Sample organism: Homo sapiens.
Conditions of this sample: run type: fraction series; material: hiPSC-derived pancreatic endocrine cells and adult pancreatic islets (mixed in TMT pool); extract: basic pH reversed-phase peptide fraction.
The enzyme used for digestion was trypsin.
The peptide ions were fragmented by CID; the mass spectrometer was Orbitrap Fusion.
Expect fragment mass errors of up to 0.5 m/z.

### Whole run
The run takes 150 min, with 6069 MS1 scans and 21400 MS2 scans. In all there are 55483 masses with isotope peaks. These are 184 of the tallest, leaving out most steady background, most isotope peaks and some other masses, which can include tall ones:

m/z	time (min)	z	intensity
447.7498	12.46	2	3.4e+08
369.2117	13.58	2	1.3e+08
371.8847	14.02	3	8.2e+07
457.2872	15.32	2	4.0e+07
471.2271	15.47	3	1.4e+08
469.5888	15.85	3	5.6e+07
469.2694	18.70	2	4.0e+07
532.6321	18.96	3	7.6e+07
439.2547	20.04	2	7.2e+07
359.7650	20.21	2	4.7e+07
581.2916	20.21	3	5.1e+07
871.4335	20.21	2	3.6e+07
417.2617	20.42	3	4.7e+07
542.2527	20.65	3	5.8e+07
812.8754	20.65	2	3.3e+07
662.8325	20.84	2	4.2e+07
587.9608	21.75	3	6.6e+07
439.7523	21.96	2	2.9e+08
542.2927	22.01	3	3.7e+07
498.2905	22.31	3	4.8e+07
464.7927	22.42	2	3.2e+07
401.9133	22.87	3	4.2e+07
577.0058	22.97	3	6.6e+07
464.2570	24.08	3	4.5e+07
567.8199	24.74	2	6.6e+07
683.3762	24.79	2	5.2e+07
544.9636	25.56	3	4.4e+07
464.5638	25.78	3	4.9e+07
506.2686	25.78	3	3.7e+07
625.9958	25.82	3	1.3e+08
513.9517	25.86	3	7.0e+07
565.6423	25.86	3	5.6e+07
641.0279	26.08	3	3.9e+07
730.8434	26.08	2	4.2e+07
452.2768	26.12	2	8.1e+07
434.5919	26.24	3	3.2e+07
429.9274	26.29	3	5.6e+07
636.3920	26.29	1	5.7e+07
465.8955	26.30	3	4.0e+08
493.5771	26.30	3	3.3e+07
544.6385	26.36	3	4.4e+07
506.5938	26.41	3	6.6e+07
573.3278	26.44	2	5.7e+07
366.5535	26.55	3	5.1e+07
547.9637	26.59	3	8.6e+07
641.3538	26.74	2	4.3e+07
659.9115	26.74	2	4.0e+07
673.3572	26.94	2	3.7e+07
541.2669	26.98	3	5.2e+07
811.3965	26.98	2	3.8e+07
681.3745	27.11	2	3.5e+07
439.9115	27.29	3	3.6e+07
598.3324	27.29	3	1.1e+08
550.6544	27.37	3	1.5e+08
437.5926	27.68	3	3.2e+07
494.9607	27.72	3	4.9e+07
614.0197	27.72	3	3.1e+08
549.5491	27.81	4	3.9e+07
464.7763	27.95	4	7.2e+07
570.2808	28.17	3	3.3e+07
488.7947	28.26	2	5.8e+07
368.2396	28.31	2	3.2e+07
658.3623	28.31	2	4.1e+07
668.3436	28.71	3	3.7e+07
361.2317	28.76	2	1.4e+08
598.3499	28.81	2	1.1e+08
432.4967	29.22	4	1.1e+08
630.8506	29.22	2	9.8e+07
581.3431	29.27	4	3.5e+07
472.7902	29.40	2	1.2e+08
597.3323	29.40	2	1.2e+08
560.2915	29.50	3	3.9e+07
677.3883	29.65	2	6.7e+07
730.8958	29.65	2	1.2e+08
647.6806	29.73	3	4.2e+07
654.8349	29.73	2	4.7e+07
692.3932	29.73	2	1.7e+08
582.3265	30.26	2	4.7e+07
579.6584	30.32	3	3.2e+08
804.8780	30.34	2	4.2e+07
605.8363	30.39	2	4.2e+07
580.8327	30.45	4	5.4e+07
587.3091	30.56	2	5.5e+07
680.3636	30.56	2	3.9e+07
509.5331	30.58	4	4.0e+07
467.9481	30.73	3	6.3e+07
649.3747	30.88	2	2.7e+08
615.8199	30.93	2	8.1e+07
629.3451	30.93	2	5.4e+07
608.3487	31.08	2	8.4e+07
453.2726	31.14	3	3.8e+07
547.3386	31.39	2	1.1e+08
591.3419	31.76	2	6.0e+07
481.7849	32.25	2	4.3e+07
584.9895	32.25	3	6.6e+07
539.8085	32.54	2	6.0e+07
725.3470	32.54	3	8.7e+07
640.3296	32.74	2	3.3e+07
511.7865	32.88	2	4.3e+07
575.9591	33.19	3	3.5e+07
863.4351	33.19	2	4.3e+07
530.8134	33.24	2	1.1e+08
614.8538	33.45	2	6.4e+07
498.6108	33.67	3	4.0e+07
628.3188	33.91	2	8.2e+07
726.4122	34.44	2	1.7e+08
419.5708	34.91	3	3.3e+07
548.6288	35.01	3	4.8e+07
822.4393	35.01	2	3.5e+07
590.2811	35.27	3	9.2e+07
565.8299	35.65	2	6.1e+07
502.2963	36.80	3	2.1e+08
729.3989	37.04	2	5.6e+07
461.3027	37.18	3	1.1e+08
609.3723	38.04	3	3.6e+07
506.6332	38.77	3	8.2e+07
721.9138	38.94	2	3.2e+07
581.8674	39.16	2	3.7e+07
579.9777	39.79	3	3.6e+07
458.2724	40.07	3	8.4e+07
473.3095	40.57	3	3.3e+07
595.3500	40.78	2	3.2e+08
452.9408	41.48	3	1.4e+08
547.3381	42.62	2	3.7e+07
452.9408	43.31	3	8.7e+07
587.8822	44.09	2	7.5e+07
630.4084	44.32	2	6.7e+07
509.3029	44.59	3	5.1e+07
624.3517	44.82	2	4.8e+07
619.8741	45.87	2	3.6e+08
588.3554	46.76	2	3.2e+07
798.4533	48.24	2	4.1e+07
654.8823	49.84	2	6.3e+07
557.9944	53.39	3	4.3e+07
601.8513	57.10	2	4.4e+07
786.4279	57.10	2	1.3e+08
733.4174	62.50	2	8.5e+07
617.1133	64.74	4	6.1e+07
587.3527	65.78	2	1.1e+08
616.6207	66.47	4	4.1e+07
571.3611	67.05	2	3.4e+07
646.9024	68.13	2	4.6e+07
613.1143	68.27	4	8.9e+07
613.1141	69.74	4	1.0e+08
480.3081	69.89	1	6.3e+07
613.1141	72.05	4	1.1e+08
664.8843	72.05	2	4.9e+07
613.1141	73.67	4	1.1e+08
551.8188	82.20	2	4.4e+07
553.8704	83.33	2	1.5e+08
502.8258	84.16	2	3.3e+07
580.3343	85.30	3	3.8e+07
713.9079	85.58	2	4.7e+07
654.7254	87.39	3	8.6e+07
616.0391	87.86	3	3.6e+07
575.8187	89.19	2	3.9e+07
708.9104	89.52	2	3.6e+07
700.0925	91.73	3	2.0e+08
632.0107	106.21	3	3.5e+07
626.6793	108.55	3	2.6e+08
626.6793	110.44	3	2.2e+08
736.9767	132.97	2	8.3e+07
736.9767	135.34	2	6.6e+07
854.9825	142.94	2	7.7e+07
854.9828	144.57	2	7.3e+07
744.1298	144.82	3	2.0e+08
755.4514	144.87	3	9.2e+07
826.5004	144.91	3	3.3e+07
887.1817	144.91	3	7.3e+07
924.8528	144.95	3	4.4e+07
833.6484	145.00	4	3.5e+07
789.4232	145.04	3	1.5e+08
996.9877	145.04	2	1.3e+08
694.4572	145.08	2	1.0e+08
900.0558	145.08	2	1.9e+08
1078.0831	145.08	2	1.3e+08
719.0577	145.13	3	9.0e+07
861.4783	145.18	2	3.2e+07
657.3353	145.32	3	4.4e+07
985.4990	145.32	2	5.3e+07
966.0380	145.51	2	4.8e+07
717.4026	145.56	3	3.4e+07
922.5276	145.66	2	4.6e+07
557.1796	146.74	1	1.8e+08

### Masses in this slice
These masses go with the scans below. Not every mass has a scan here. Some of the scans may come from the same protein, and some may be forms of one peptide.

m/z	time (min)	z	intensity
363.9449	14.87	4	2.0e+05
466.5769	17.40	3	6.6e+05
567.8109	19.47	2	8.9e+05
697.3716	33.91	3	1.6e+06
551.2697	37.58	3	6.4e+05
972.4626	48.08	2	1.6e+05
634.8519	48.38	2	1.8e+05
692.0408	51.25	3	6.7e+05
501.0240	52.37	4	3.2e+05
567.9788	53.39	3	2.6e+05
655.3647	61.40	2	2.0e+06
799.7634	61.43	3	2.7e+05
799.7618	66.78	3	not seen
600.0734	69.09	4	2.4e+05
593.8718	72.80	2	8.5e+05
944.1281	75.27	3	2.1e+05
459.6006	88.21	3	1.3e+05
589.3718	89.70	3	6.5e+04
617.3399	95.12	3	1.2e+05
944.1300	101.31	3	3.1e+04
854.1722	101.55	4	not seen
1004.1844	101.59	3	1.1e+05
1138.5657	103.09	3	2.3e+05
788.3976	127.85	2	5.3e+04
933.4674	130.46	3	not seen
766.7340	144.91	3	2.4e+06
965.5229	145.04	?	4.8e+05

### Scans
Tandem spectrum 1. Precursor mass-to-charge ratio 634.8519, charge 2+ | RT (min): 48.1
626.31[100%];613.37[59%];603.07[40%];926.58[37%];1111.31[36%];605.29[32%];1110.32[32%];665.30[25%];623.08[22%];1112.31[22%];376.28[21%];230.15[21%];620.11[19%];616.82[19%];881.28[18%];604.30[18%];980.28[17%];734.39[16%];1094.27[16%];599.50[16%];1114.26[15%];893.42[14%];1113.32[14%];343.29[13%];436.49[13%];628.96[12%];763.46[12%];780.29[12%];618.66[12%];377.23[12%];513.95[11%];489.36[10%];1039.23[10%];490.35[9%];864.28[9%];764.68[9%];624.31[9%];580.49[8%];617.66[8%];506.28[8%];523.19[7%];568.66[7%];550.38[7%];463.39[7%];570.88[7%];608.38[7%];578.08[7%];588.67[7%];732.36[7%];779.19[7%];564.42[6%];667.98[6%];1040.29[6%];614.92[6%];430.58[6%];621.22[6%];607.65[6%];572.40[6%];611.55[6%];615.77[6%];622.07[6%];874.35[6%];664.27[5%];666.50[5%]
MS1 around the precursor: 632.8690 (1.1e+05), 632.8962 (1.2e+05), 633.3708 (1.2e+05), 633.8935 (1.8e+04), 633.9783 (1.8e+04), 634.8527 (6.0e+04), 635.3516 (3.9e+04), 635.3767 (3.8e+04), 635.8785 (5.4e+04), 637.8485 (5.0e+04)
Peptide: [+229.1629]-LYNNFVNR
Est. probability: 99%
Source protein: Unconventional myosin-Vc (MYO5C, Q9NQX4)
Matched peaks:
763.46,y6
926.58,y7
343.29,b1
506.28,b2
620.11,b3
734.39,b4
881.28,b5
980.28,b6
1094.27,b7
603.07,b3-17
864.28,b5-17
621.22,b3 M+1

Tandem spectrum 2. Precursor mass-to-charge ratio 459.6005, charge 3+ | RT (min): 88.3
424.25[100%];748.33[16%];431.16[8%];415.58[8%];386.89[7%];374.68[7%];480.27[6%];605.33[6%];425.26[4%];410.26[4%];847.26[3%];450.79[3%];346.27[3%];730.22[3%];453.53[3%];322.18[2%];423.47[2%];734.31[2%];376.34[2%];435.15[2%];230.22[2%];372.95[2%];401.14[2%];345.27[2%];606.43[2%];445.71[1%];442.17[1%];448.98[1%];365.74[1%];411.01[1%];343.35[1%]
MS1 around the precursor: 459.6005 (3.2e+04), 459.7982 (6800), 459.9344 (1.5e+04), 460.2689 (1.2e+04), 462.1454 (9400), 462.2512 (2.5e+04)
Peptide: [+229.1629]-LHYEGLIFR
Est. probability: 90%
Source protein: Protein wntless homolog (WLS, Q5T9L3)
Matched peaks:
322.18,y2
605.33,y5
734.31,y6
480.27,b2
386.89,b4^2+
415.58,b5^2+
453.53,precursor-18^3+
606.43,y5 M+1

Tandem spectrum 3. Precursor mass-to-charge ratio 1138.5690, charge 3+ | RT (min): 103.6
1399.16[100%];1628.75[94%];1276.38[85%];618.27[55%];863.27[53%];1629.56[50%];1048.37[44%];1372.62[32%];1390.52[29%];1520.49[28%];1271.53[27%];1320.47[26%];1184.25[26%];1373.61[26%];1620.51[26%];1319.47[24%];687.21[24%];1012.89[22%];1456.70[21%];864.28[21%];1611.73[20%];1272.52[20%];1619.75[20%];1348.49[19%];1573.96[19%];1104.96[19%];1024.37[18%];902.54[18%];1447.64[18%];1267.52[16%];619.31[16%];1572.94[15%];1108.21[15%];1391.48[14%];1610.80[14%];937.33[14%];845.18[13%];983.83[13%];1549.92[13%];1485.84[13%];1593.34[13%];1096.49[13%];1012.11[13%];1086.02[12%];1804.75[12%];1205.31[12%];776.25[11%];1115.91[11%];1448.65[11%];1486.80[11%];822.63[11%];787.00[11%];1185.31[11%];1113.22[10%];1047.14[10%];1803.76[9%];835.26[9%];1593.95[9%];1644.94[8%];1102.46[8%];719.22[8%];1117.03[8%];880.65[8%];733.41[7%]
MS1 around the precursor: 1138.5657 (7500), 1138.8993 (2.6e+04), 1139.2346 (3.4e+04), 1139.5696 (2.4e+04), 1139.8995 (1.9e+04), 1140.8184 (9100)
Peptide: [+229.1629]-SWDTGSPSSANAGYC[+57.0215]ASLTSC[+57.0215]SGFK[+229.1629]K[+229.1629]
Est. probability: 90%
Source protein: Lithostathine-1-beta (REG1B, P48304)
Matched peaks:
733.41,y2
1271.53,y7
1372.62,y8
1485.84,y9
787.00,y10^2+
1803.76,y12
902.54,y12^2+
983.83,y13^2+
1048.37,y15^2+
1104.96,y16^2+
1184.25,y18^2+
1276.38,y20^2+
1399.16,y23^2+
618.27,b3
719.22,b4
776.25,b5
863.27,b6
1205.31,b10
1319.47,b11
1390.52,b12
1447.64,b13
1115.91,b20^2+
835.26,a6
619.31,b3 M+1
864.28,b6 M+1
1272.52,y7 M+1
1373.61,y8 M+1
1391.48,b12 M+1
1448.65,b13 M+1
1486.80,y9 M+1
1804.75,y12 M+1

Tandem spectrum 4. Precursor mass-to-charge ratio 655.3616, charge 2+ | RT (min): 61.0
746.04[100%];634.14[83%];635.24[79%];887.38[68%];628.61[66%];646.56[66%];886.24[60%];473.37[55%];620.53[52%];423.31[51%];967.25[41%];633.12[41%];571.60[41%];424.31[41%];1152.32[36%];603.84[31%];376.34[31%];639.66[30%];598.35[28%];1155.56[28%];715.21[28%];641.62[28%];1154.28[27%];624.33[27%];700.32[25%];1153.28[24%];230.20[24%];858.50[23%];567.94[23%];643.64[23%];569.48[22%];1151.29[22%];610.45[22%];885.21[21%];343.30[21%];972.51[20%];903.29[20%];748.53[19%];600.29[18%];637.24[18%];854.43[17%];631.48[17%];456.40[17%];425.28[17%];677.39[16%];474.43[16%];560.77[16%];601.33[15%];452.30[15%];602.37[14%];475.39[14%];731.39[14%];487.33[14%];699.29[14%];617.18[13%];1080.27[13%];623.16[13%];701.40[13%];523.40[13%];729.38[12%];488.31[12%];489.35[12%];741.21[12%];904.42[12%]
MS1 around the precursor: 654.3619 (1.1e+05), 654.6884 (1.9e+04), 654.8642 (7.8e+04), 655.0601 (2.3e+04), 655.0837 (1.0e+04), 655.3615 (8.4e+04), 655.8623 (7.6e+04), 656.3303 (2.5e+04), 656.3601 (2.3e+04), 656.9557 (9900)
Peptide: [+229.1629]-ILLC[+57.0215]ENYR
Est. probability: 90%
Source protein: Probable helicase with zinc finger domain (HELZ, P42694)
Matched peaks:
452.30,y3
741.21,y5
854.43,y6
967.25,y7
343.30,b1
456.40,b2
569.48,b3
729.38,b4
858.50,b5
972.51,b6
646.56,precursor-18^2+

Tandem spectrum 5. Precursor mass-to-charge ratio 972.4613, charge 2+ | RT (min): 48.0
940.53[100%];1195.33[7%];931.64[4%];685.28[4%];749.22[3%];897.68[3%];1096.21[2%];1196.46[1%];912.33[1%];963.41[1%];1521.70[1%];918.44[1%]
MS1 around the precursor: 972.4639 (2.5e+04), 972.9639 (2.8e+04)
Peptide: [+229.1629]-EM[+15.9949]QDVQGALQC[+57.0215]YTR
Est. probability: 60%
Runners-up: none of these, 40%
Source protein: UDP-N-acetylglucosamine--peptide N-acetylglucosaminyltransferase 110 kDa subunit (OGT, O15294), if the peptide is right
Matched peaks:
1195.33,y10
749.22,b4
1196.46,y10 M+1

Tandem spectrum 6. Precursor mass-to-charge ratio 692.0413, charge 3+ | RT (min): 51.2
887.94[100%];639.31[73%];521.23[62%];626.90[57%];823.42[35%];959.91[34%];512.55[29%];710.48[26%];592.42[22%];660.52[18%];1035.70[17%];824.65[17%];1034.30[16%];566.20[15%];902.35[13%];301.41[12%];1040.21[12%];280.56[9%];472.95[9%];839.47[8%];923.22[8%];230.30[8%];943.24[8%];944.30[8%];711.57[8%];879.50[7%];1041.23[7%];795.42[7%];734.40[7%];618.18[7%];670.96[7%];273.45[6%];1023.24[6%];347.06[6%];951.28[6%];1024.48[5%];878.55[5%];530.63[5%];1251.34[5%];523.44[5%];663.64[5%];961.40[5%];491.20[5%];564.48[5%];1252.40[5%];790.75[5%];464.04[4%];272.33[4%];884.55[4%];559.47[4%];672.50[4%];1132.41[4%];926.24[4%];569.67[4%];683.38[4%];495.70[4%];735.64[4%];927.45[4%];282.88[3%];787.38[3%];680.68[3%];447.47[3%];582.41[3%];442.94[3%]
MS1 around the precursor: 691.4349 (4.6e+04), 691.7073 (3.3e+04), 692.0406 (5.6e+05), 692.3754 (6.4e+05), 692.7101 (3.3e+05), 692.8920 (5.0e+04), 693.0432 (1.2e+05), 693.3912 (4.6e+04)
Peptide: [+229.1629]-APPSQLPNPPASEMRPR
Est. probability: 99%
Source protein: Refilin-A (RFLNA, Q6ZTI6)
Matched peaks:
280.56,y4^2+
943.24,y8
1040.21,y9
521.23,y9^2+
887.94,y16^2+
582.41,b4
710.48,b5
823.42,b6
1034.30,b8
566.20,b9^2+
902.35,b7-18 or b15^2+
711.57,b5 M+1
1041.23,y9 M+1

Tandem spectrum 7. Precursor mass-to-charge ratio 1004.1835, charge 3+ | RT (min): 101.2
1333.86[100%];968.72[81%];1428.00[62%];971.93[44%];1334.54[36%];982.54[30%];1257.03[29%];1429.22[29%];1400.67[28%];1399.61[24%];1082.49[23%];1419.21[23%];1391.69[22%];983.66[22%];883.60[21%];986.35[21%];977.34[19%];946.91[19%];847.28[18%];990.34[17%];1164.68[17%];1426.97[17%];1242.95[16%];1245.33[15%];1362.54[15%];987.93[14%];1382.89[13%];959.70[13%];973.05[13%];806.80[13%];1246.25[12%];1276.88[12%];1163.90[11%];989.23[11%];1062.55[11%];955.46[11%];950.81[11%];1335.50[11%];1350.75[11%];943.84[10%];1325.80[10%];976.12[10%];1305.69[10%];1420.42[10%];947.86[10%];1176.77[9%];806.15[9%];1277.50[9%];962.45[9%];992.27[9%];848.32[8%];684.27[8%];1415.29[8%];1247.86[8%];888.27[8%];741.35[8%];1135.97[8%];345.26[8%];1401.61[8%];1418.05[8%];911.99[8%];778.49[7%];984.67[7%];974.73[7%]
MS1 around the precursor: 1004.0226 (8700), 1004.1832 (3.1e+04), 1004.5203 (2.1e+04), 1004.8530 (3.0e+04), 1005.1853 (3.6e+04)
Peptide: [+229.1629]-DGGPQGFTQQPLRPNLVETSC[+57.0215]PNIR
Est. probability: 99%
Source protein: Dipeptidyl peptidase 8 (DPP8, Q6V1X1)
Matched peaks:
847.28,y7
976.12,y8
1399.61,y12
778.49,y13^2+
883.60,y15^2+
1062.55,y18^2+
1135.97,y19^2+
1163.90,y20^2+
1276.88,y22^2+
1333.86,y24^2+
345.26,b1
684.27,b5
741.35,b6
888.27,b7
989.23,b8
1245.33,b10
806.80,b13^2+
911.99,b15^2+
968.72,b16^2+
1082.49,b18^2+
1176.77,b20^2+
1257.03,b21^2+
1362.54,b23^2+
848.32,y7 M+1
1246.25,b10 M+1

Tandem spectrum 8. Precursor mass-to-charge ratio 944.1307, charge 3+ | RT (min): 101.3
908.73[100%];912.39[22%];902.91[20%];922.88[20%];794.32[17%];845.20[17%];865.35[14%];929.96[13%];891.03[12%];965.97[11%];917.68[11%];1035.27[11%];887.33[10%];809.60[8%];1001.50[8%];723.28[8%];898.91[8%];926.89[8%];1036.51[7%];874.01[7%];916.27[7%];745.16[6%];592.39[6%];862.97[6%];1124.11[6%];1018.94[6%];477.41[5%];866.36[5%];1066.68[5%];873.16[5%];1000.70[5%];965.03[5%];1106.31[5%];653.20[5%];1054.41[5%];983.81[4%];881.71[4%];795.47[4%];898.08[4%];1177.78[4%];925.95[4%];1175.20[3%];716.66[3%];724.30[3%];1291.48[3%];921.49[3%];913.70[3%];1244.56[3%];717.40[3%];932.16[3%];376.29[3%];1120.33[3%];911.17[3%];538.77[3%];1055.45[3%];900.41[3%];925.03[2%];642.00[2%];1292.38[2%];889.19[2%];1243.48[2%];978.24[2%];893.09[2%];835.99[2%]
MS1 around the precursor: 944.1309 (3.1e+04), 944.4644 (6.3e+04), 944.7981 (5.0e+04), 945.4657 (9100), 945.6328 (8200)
Peptide: [+229.1629]-C[+57.0215]FFH[+15.9949]QM[+15.9949]AVEQGQAGLAAMDTK[+229.1629]
Est. probability: 65%
Runners-up: none of these, 35%
Source protein: Proline dehydrogenase 1, mitochondrial (PRODH, O43272), if the peptide is right
Matched peaks:
376.29,y1
723.28,y4
794.32,y5
865.35,y6
862.97,b12^2+
926.89,b14^2+
1018.94,b16^2+
1054.41,b17^2+
724.30,y4 M+1
795.47,y5 M+1
866.36,y6 M+1

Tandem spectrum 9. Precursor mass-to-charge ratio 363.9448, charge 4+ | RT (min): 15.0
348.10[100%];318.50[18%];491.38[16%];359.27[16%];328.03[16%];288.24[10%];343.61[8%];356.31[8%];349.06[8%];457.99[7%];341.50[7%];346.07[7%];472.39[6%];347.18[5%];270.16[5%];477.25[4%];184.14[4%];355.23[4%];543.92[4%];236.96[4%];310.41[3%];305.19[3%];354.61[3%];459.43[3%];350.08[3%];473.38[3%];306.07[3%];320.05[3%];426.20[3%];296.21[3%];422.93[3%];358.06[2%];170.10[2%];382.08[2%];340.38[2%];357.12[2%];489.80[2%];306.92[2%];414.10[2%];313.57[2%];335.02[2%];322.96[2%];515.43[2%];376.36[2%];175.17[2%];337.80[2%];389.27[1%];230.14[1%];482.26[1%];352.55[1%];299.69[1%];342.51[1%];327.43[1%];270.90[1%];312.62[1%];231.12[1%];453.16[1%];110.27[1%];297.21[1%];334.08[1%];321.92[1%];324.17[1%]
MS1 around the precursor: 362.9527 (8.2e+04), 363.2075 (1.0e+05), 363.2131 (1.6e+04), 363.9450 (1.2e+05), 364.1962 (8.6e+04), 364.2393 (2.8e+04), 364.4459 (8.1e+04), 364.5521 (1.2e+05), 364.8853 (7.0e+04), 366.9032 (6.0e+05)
Peptide: [+229.1629]-HGDSAM[+15.9949]HLALR
Est. probability: 99%
Source protein: Nuclear factor NF-kappa-B p100 subunit (NFKB2, Q00653)
Matched peaks:
288.24,y2
359.27,y3
472.39,y4
543.92,y10^2+
491.38,b7^2+
328.03,b7^3+
473.38,y4 M+1

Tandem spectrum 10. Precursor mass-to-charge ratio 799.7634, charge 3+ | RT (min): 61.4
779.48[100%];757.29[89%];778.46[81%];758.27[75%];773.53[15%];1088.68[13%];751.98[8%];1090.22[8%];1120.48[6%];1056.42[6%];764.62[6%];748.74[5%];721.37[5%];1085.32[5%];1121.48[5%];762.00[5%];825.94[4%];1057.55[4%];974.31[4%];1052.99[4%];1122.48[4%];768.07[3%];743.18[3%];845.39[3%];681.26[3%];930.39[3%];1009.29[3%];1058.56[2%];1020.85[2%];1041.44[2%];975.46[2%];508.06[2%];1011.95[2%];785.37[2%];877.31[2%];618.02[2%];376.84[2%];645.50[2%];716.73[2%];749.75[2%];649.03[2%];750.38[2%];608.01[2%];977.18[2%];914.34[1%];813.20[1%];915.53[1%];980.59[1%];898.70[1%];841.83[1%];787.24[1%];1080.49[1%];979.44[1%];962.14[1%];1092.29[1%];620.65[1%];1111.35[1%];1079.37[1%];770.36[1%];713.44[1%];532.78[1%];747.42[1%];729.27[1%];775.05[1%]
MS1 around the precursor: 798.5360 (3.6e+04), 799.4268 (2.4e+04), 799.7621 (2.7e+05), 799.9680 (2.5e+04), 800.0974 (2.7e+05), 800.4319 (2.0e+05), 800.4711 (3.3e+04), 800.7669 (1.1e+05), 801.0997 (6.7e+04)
Peptide: [+229.1629]-SGTGIAAM[+15.9949]SVM[+15.9949]RPEQIMK[+229.1629]
Est. probability: 55%
Runners-up: [+229.1629]-SGTGIAAM[+15.9949]SVMRPEQIM[+15.9949]K[+229.1629], 25%; [+229.1629]-SGTGIAAMSVM[+15.9949]RPEQIM[+15.9949]K[+229.1629], 10%
Source protein: V-type proton ATPase 16 kDa proteolipid subunit c (ATP6V0C, P27449)
Matched peaks, taking the likeliest candidate:
1120.48,b10
1121.48,b10 M+1

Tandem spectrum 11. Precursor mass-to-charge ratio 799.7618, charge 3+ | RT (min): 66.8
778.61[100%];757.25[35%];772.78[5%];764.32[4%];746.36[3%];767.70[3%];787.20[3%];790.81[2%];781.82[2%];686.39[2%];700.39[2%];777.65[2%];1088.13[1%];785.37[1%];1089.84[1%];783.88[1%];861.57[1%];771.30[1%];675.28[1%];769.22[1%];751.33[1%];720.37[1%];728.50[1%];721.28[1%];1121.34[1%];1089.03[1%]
Peptide: [+229.1629]-SGTGIAAM[+15.9949]SVMRPEQIM[+15.9949]K[+229.1629]
Est. probability: 30%
Runners-up: [+229.1629]-SGTGIAAMSVM[+15.9949]RPEQIM[+15.9949]K[+229.1629], 25%; none of these, 45%
Source protein: V-type proton ATPase 16 kDa proteolipid subunit c (ATP6V0C, P27449), if the peptide is right
Matched peaks, taking the likeliest candidate:
764.32,y4
746.36,y4-18

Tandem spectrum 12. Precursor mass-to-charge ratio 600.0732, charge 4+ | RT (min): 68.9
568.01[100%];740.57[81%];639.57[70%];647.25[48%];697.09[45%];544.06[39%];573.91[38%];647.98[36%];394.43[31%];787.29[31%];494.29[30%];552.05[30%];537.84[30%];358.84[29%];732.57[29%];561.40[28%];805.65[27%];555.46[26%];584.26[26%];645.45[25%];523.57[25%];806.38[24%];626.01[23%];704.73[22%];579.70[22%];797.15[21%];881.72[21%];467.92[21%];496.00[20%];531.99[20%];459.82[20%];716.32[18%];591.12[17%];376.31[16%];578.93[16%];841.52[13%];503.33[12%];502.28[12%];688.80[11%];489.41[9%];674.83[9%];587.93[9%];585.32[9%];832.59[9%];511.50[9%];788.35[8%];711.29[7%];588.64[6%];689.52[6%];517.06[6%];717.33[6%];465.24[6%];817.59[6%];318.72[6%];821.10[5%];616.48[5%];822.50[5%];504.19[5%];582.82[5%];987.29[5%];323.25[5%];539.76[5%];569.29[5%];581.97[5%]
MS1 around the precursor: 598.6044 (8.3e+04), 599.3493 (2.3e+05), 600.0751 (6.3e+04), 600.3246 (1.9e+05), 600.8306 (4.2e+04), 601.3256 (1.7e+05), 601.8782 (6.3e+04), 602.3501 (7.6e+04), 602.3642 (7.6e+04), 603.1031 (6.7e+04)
Peptide: [+229.1629]-SGTGIAAMSVM[+15.9949]RPEQIM[+15.9949]K[+229.1629]
Est. probability: 80%
Runners-up: [+229.1629]-SGTGIAAM[+15.9949]SVMRPEQIM[+15.9949]K[+229.1629], 15%
Source protein: V-type proton ATPase 16 kDa proteolipid subunit c (ATP6V0C, P27449)
Matched peaks, taking the likeliest candidate:
376.31,y1
318.72,y3^2+
496.00,y6^2+
573.91,y7^2+
697.09,y9^2+
465.24,y9^3+
740.57,y10^2+
806.38,y11^2+
537.84,y11^3+
841.52,y12^2+
645.45,b5
716.32,b6
787.29,b7
503.33,b9^2+
704.73,b12^2+
817.59,b14^2+
881.72,b15^2+
544.06,b10-18^2+
494.29,y10^3+ or b9-18^2+
717.33,b6 M+1
788.35,b7 M+1

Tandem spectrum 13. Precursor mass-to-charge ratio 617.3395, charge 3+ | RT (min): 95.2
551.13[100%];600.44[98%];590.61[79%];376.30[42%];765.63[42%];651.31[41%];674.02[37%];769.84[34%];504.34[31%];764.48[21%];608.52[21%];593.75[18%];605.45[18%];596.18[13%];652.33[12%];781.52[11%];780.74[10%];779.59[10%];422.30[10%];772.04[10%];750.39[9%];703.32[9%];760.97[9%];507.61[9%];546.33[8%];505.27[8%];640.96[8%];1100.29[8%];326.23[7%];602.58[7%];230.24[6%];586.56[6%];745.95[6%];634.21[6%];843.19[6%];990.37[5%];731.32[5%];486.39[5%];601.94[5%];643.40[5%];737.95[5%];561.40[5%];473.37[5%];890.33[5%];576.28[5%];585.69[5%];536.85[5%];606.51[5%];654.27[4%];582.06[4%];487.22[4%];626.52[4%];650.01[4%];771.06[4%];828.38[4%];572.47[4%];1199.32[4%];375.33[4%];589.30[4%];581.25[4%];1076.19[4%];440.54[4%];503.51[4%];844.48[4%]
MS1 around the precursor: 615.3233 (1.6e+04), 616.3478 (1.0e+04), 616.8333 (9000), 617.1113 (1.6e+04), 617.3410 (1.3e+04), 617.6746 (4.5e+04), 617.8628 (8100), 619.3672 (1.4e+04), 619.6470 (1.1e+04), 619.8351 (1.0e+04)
Peptide: [+229.1629]-GNLEEAQEVFQK[+229.1629]
Est. probability: 99%
Source protein: Tetratricopeptide repeat protein 39B (TTC39B, Q5VTQ0)
Matched peaks:
376.30,y1
651.31,y3
326.23,y3^2+
750.39,y4
643.40,b4
422.30,b6^2+
551.13,b8^2+
600.44,b9^2+
674.02,b10^2+
737.95,b11^2+
504.34,y2 or y6^2+
652.33,y3 M+1

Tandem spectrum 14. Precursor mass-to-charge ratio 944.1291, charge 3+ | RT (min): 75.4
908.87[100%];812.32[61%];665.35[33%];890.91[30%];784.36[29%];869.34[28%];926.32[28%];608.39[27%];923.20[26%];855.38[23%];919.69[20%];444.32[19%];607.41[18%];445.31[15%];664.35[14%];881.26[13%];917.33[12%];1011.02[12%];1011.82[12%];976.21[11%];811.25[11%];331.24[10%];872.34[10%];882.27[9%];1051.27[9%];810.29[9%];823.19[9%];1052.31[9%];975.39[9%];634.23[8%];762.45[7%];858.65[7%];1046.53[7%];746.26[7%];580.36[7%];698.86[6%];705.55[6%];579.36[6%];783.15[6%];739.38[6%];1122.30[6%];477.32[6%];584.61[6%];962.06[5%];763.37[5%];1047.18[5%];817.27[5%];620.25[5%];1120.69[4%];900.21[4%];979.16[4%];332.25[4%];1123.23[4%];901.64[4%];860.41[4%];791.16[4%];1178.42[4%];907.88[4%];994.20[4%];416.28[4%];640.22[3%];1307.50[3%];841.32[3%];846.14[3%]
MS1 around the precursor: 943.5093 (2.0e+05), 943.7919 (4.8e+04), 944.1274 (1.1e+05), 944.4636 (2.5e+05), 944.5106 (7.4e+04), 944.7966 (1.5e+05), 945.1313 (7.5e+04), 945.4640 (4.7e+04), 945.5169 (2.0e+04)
Peptide: [+229.1629]-C[+57.0215]FFHQM[+15.9949]AVEQGQAGLAAM[+15.9949]DTK[+229.1629]
Est. probability: 99%
Source protein: Proline dehydrogenase 1, mitochondrial (PRODH, O43272)
Matched peaks:
477.32,y2
739.38,y4
810.29,y5
783.15,y13^2+
762.45,b10^2+
855.38,b12^2+
890.91,b13^2+
975.39,b15^2+
1011.02,b16^2+
1046.53,b17^2+
881.26,y6 or b13-18^2+

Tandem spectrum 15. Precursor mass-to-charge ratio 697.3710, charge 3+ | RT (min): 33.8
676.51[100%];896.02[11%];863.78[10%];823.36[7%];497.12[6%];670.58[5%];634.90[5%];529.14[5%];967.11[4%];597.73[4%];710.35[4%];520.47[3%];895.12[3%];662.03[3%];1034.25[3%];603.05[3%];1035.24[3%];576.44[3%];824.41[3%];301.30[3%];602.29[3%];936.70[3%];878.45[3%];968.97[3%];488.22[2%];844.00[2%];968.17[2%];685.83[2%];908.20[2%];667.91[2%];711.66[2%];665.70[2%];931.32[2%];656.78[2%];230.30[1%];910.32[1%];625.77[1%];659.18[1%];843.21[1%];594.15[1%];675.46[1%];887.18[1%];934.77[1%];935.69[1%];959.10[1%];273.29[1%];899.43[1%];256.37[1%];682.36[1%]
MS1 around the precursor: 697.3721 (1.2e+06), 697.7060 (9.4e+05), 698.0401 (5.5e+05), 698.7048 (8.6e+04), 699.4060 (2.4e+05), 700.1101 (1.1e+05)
Peptide: [+229.1629]-APPSQLPNPPASEM[+15.9949]RPR
Est. probability: 90%
Source protein: Refilin-A (RFLNA, Q6ZTI6)
Matched peaks:
301.30,b1
710.35,b5
823.36,b6
824.41,b6 M+1

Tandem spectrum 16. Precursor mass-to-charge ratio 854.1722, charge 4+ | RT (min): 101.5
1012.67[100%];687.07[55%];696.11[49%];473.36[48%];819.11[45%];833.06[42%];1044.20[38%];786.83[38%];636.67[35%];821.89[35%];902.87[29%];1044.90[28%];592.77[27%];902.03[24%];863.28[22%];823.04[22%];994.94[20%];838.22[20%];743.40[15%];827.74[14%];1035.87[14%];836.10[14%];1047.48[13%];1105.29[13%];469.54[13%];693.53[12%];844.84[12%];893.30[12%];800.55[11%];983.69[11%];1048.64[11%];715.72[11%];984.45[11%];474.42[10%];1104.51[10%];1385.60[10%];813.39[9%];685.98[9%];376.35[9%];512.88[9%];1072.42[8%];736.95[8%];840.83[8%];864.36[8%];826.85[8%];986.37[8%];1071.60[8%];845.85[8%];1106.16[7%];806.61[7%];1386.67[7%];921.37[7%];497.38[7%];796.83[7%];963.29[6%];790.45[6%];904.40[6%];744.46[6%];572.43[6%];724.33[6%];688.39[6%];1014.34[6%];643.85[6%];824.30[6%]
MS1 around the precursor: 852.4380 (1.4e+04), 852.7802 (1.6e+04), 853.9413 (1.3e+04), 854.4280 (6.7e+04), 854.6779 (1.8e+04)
Same neutral mass as scan 3, in a different charge state, but 2 min earlier. Recurring here: that scan's b6, y10^2+ and y16^2+.
Peptide: [+229.1629]-SWDTGSPSSANAGYC[+57.0215]ASLTSC[+57.0215]SGFK[+229.1629]K[+229.1629]
Est. probability: 99%
Source protein: Lithostathine-1-beta (REG1B, P48304)
Matched peaks:
376.35,y1
469.54,y4^2+
512.88,y5^2+
592.77,y6^2+
636.67,y7^2+
687.07,y8^2+
743.40,y9^2+
786.83,y10^2+
1012.67,y14^2+
1105.29,y16^2+
819.11,y19^3+
863.28,b6
1047.48,b8
696.11,b12^2+
724.33,b13^2+
921.37,b16^2+
1072.42,b19^2+
796.83,b14-18^2+
864.36,b6 M+1
1048.64,b8 M+1

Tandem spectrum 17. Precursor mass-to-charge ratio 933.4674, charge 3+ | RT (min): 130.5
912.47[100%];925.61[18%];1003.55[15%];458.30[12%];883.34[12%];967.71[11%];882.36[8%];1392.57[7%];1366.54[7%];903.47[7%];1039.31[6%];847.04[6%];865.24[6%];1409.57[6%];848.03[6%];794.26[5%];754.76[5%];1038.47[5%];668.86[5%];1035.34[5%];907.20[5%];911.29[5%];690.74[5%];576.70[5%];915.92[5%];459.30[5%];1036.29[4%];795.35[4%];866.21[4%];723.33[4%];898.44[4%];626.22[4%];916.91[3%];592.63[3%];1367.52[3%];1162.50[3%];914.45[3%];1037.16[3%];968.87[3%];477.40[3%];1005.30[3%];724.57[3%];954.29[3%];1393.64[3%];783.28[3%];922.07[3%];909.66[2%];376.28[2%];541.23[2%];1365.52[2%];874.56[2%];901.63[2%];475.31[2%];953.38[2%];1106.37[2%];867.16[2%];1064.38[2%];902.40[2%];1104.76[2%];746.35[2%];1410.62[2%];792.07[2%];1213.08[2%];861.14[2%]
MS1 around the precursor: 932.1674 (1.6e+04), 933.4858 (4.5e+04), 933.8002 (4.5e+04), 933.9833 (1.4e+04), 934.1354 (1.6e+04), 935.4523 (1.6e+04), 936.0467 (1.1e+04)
Peptide: [+229.1629]-C[+57.0215]FFHQMAVEQGQAGLAAMDTK[+229.1629]
Est. probability: 99%
Source protein: Proline dehydrogenase 1, mitochondrial (PRODH, O43272)
Matched peaks:
723.33,y4
794.26,y5
865.24,y6
1035.34,y8
1106.37,y9
925.61,y16^2+
882.36,b13^2+
967.71,b15^2+
1038.47,b17^2+
866.21,y6 M+1

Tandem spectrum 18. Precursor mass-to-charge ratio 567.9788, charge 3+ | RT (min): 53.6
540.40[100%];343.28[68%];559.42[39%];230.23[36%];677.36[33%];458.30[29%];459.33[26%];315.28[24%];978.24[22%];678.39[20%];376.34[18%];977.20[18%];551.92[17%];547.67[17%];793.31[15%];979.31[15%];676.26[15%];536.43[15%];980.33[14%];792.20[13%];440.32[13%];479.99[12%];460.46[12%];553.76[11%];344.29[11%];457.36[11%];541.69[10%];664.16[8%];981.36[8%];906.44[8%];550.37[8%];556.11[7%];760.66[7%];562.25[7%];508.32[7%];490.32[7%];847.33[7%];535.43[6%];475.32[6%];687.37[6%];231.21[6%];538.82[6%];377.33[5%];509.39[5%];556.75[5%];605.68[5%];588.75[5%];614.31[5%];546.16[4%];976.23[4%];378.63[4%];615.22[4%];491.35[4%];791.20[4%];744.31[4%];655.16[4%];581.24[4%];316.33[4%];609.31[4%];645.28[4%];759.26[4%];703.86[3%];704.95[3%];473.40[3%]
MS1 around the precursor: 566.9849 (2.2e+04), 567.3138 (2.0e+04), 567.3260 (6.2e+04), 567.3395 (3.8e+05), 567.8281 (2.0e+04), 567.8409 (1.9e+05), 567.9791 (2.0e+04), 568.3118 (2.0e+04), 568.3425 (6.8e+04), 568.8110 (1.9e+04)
Peptide: [+229.1629]-EHLFSDGPDVK[+229.1629]
Est. probability: 90%
Source protein: Spatacsin (SPG11, Q96JI7)
Matched peaks:
376.34,y1
475.32,y2
687.37,y4
744.31,y5
609.31,b3
479.99,b6^2+
508.32,b7^2+
556.75,b8^2+
614.31,b9^2+
664.16,b10^2+
457.36,y2-18
458.30,y2-17
547.67,y8^2+ or b8-18^2+
377.33,y1 M+1

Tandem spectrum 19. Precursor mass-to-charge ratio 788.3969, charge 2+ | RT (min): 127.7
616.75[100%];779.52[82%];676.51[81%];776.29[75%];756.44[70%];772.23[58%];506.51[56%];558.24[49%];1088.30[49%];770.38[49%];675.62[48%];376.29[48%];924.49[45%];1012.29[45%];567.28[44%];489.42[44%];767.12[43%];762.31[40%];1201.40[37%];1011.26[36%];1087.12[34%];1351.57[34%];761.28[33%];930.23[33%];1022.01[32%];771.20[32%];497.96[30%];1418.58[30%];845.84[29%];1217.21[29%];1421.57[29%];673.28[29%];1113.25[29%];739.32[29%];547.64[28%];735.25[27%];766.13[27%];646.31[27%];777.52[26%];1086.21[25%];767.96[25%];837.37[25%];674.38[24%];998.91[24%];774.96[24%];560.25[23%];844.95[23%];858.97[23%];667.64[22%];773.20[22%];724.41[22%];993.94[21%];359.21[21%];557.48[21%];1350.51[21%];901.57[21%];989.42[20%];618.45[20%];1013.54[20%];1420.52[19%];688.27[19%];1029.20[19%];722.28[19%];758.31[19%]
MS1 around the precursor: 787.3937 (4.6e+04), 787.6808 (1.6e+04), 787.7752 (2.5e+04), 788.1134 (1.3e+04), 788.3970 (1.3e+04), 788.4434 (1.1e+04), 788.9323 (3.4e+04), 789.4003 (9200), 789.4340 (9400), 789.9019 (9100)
Peptide: [+229.1629]-EMGVFMYISNR
Est. probability: 99%
Source protein: Procollagen-lysine,2-oxoglutarate 5-dioxygenase 2 (PLOD2, O00469)
Matched peaks:
376.29,y3
489.42,y4
930.23,y7
359.21,b1
646.31,b4
924.49,b6
618.45,a4
779.52,precursor-18^2+

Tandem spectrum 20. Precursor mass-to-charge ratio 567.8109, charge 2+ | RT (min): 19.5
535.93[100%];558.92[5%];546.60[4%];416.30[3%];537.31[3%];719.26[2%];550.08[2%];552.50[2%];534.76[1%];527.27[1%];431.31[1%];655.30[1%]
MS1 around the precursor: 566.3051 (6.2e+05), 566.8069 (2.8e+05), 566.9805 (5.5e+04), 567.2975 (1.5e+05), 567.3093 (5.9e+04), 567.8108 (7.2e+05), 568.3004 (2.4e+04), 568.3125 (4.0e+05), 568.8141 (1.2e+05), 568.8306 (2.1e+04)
Peptide: [+229.1629]-ADVAQM[+15.9949]VR
Est. probability: 60%
Runners-up: none of these, 40%
Source protein: Transcription termination factor 3, mitochondrial (MTERF3, Q96E29), if the peptide is right
Matched peaks:
719.26,y6
416.30,b2
558.92,precursor-18^2+

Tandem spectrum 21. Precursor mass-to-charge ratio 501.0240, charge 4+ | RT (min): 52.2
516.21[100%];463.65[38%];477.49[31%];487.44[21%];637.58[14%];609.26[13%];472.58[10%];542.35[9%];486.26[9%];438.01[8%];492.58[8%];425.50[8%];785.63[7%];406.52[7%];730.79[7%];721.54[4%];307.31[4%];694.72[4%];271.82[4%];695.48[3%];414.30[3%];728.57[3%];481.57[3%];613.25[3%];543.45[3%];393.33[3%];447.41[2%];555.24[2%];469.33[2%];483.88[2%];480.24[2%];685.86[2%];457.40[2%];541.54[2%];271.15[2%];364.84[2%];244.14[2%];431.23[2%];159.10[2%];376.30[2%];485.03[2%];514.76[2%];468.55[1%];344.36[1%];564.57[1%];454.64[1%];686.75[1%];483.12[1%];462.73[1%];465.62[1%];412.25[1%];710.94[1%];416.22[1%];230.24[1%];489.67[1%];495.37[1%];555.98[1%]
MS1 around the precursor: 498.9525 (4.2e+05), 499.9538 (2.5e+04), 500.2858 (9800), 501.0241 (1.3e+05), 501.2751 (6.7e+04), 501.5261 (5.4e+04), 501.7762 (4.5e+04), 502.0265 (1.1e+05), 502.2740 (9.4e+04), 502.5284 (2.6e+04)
Peptide: unassigned

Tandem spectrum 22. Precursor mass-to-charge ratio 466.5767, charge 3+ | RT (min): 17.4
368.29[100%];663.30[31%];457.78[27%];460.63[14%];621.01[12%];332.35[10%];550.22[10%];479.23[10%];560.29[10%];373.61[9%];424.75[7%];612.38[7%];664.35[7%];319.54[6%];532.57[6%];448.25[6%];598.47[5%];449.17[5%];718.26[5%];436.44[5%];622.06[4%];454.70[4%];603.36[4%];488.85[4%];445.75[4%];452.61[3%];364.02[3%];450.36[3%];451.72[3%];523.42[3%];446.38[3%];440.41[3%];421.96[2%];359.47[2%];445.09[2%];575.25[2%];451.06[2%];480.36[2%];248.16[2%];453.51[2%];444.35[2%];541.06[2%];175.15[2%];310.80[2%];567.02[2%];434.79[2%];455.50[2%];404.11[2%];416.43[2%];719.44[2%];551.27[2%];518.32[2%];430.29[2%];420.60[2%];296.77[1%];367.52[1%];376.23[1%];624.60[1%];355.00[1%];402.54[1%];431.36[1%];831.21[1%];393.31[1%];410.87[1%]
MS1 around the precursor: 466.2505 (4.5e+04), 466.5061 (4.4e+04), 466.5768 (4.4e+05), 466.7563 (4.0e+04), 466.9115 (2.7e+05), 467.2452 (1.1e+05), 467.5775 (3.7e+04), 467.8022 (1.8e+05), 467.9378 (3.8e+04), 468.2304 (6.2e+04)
Peptide: [+229.1629]-RAYDLAGSC[+57.0215]R
Est. probability: 99%
Source protein: DNA topoisomerase 2-beta (TOP2B, Q02880)
Matched peaks:
479.23,y4
550.22,y5
663.30,y6
332.35,y6^2+
368.29,b4^2+
424.75,b5^2+
488.85,b7^2+
612.38,b9^2+
480.36,y4 M+1
551.27,y5 M+1
664.35,y6 M+1

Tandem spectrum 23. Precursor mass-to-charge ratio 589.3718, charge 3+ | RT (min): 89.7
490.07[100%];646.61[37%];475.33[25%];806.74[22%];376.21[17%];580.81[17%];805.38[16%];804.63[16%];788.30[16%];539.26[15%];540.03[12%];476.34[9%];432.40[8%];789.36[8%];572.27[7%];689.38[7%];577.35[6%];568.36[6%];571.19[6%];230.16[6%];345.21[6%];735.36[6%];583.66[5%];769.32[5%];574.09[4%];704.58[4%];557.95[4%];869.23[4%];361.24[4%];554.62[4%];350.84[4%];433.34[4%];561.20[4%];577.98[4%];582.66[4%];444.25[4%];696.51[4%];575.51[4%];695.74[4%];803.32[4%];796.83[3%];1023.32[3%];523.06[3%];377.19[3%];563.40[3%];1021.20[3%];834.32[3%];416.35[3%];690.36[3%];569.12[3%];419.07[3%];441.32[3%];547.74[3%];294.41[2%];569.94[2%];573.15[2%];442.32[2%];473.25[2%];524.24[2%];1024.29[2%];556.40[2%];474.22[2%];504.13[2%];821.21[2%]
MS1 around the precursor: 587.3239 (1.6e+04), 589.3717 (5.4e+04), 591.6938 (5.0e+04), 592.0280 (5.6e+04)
Peptide: [+229.1629]-K[+229.1629]LYDVVDVK[+229.1629]
Est. probability: 99%
Source protein: Ganglioside-induced differentiation-associated protein 2 (GDAP2, Q9NXN4)
Matched peaks:
376.21,y1
475.33,y2
689.38,y4
345.21,y4^2+
788.30,y5
490.07,b4^2+
539.26,b5^2+
646.61,b7^2+
572.27,y3-18
377.19,y1 M+1
476.34,y2 M+1
573.15,y3-18 M+1
690.36,y4 M+1
789.36,y5 M+1

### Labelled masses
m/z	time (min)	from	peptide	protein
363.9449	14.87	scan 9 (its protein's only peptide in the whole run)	[+229.1629]-HGDSAM[+15.9949]HLALR	NFKB2 (rests on one peptide)
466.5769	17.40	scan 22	[+229.1629]-RAYDLAGSC[+57.0215]R	TOP2B
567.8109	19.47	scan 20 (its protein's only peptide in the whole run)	[+229.1629]-ADVAQM[+15.9949]VR (uncertain)	MTERF3, if the peptide is right (rests on one peptide)
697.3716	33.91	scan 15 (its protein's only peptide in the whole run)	[+229.1629]-APPSQLPNPPASEM[+15.9949]RPR	RFLNA (rests on one peptide)
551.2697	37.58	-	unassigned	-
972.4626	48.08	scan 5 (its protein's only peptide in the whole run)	[+229.1629]-EM[+15.9949]QDVQGALQC[+57.0215]YTR (uncertain)	OGT, if the peptide is right (rests on one peptide)
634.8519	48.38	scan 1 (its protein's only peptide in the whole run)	[+229.1629]-LYNNFVNR	MYO5C (rests on one peptide)
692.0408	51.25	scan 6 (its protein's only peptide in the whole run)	[+229.1629]-APPSQLPNPPASEMRPR	RFLNA (rests on one peptide)
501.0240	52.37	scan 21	unassigned	-
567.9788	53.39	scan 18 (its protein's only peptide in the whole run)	[+229.1629]-EHLFSDGPDVK[+229.1629]	SPG11 (rests on one peptide)
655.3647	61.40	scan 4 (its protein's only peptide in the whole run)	[+229.1629]-ILLC[+57.0215]ENYR	HELZ (rests on one peptide)
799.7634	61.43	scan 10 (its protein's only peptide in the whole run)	[+229.1629]-SGTGIAAM[+15.9949]SVM[+15.9949]RPEQIMK[+229.1629] (site uncertain)	ATP6V0C (rests on one peptide)
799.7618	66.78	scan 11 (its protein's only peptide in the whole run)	[+229.1629]-SGTGIAAM[+15.9949]SVMRPEQIM[+15.9949]K[+229.1629] (only a guess)	ATP6V0C, if the peptide is right (rests on one peptide)
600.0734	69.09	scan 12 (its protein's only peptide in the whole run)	[+229.1629]-SGTGIAAMSVM[+15.9949]RPEQIM[+15.9949]K[+229.1629] (site uncertain)	ATP6V0C (rests on one peptide)
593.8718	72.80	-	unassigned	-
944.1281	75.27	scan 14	[+229.1629]-C[+57.0215]FFHQM[+15.9949]AVEQGQAGLAAM[+15.9949]DTK[+229.1629]	PRODH
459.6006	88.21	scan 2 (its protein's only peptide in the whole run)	[+229.1629]-LHYEGLIFR	WLS (rests on one peptide)
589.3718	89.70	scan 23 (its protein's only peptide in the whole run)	[+229.1629]-K[+229.1629]LYDVVDVK[+229.1629]	GDAP2 (rests on one peptide)
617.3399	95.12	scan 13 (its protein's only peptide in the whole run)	[+229.1629]-GNLEEAQEVFQK[+229.1629]	TTC39B (rests on one peptide)
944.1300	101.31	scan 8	[+229.1629]-C[+57.0215]FFH[+15.9949]QM[+15.9949]AVEQGQAGLAAMDTK[+229.1629] (uncertain)	PRODH, if the peptide is right
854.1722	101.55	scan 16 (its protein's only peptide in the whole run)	[+229.1629]-SWDTGSPSSANAGYC[+57.0215]ASLTSC[+57.0215]SGFK[+229.1629]K[+229.1629]	REG1B (rests on one peptide)
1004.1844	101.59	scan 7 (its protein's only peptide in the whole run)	[+229.1629]-DGGPQGFTQQPLRPNLVETSC[+57.0215]PNIR	DPP8 (rests on one peptide)
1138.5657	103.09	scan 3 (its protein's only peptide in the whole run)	[+229.1629]-SWDTGSPSSANAGYC[+57.0215]ASLTSC[+57.0215]SGFK[+229.1629]K[+229.1629]	REG1B (rests on one peptide)
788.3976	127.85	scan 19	[+229.1629]-EMGVFMYISNR	PLOD2
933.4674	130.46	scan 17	[+229.1629]-C[+57.0215]FFHQMAVEQGQAGLAAMDTK[+229.1629]	PRODH
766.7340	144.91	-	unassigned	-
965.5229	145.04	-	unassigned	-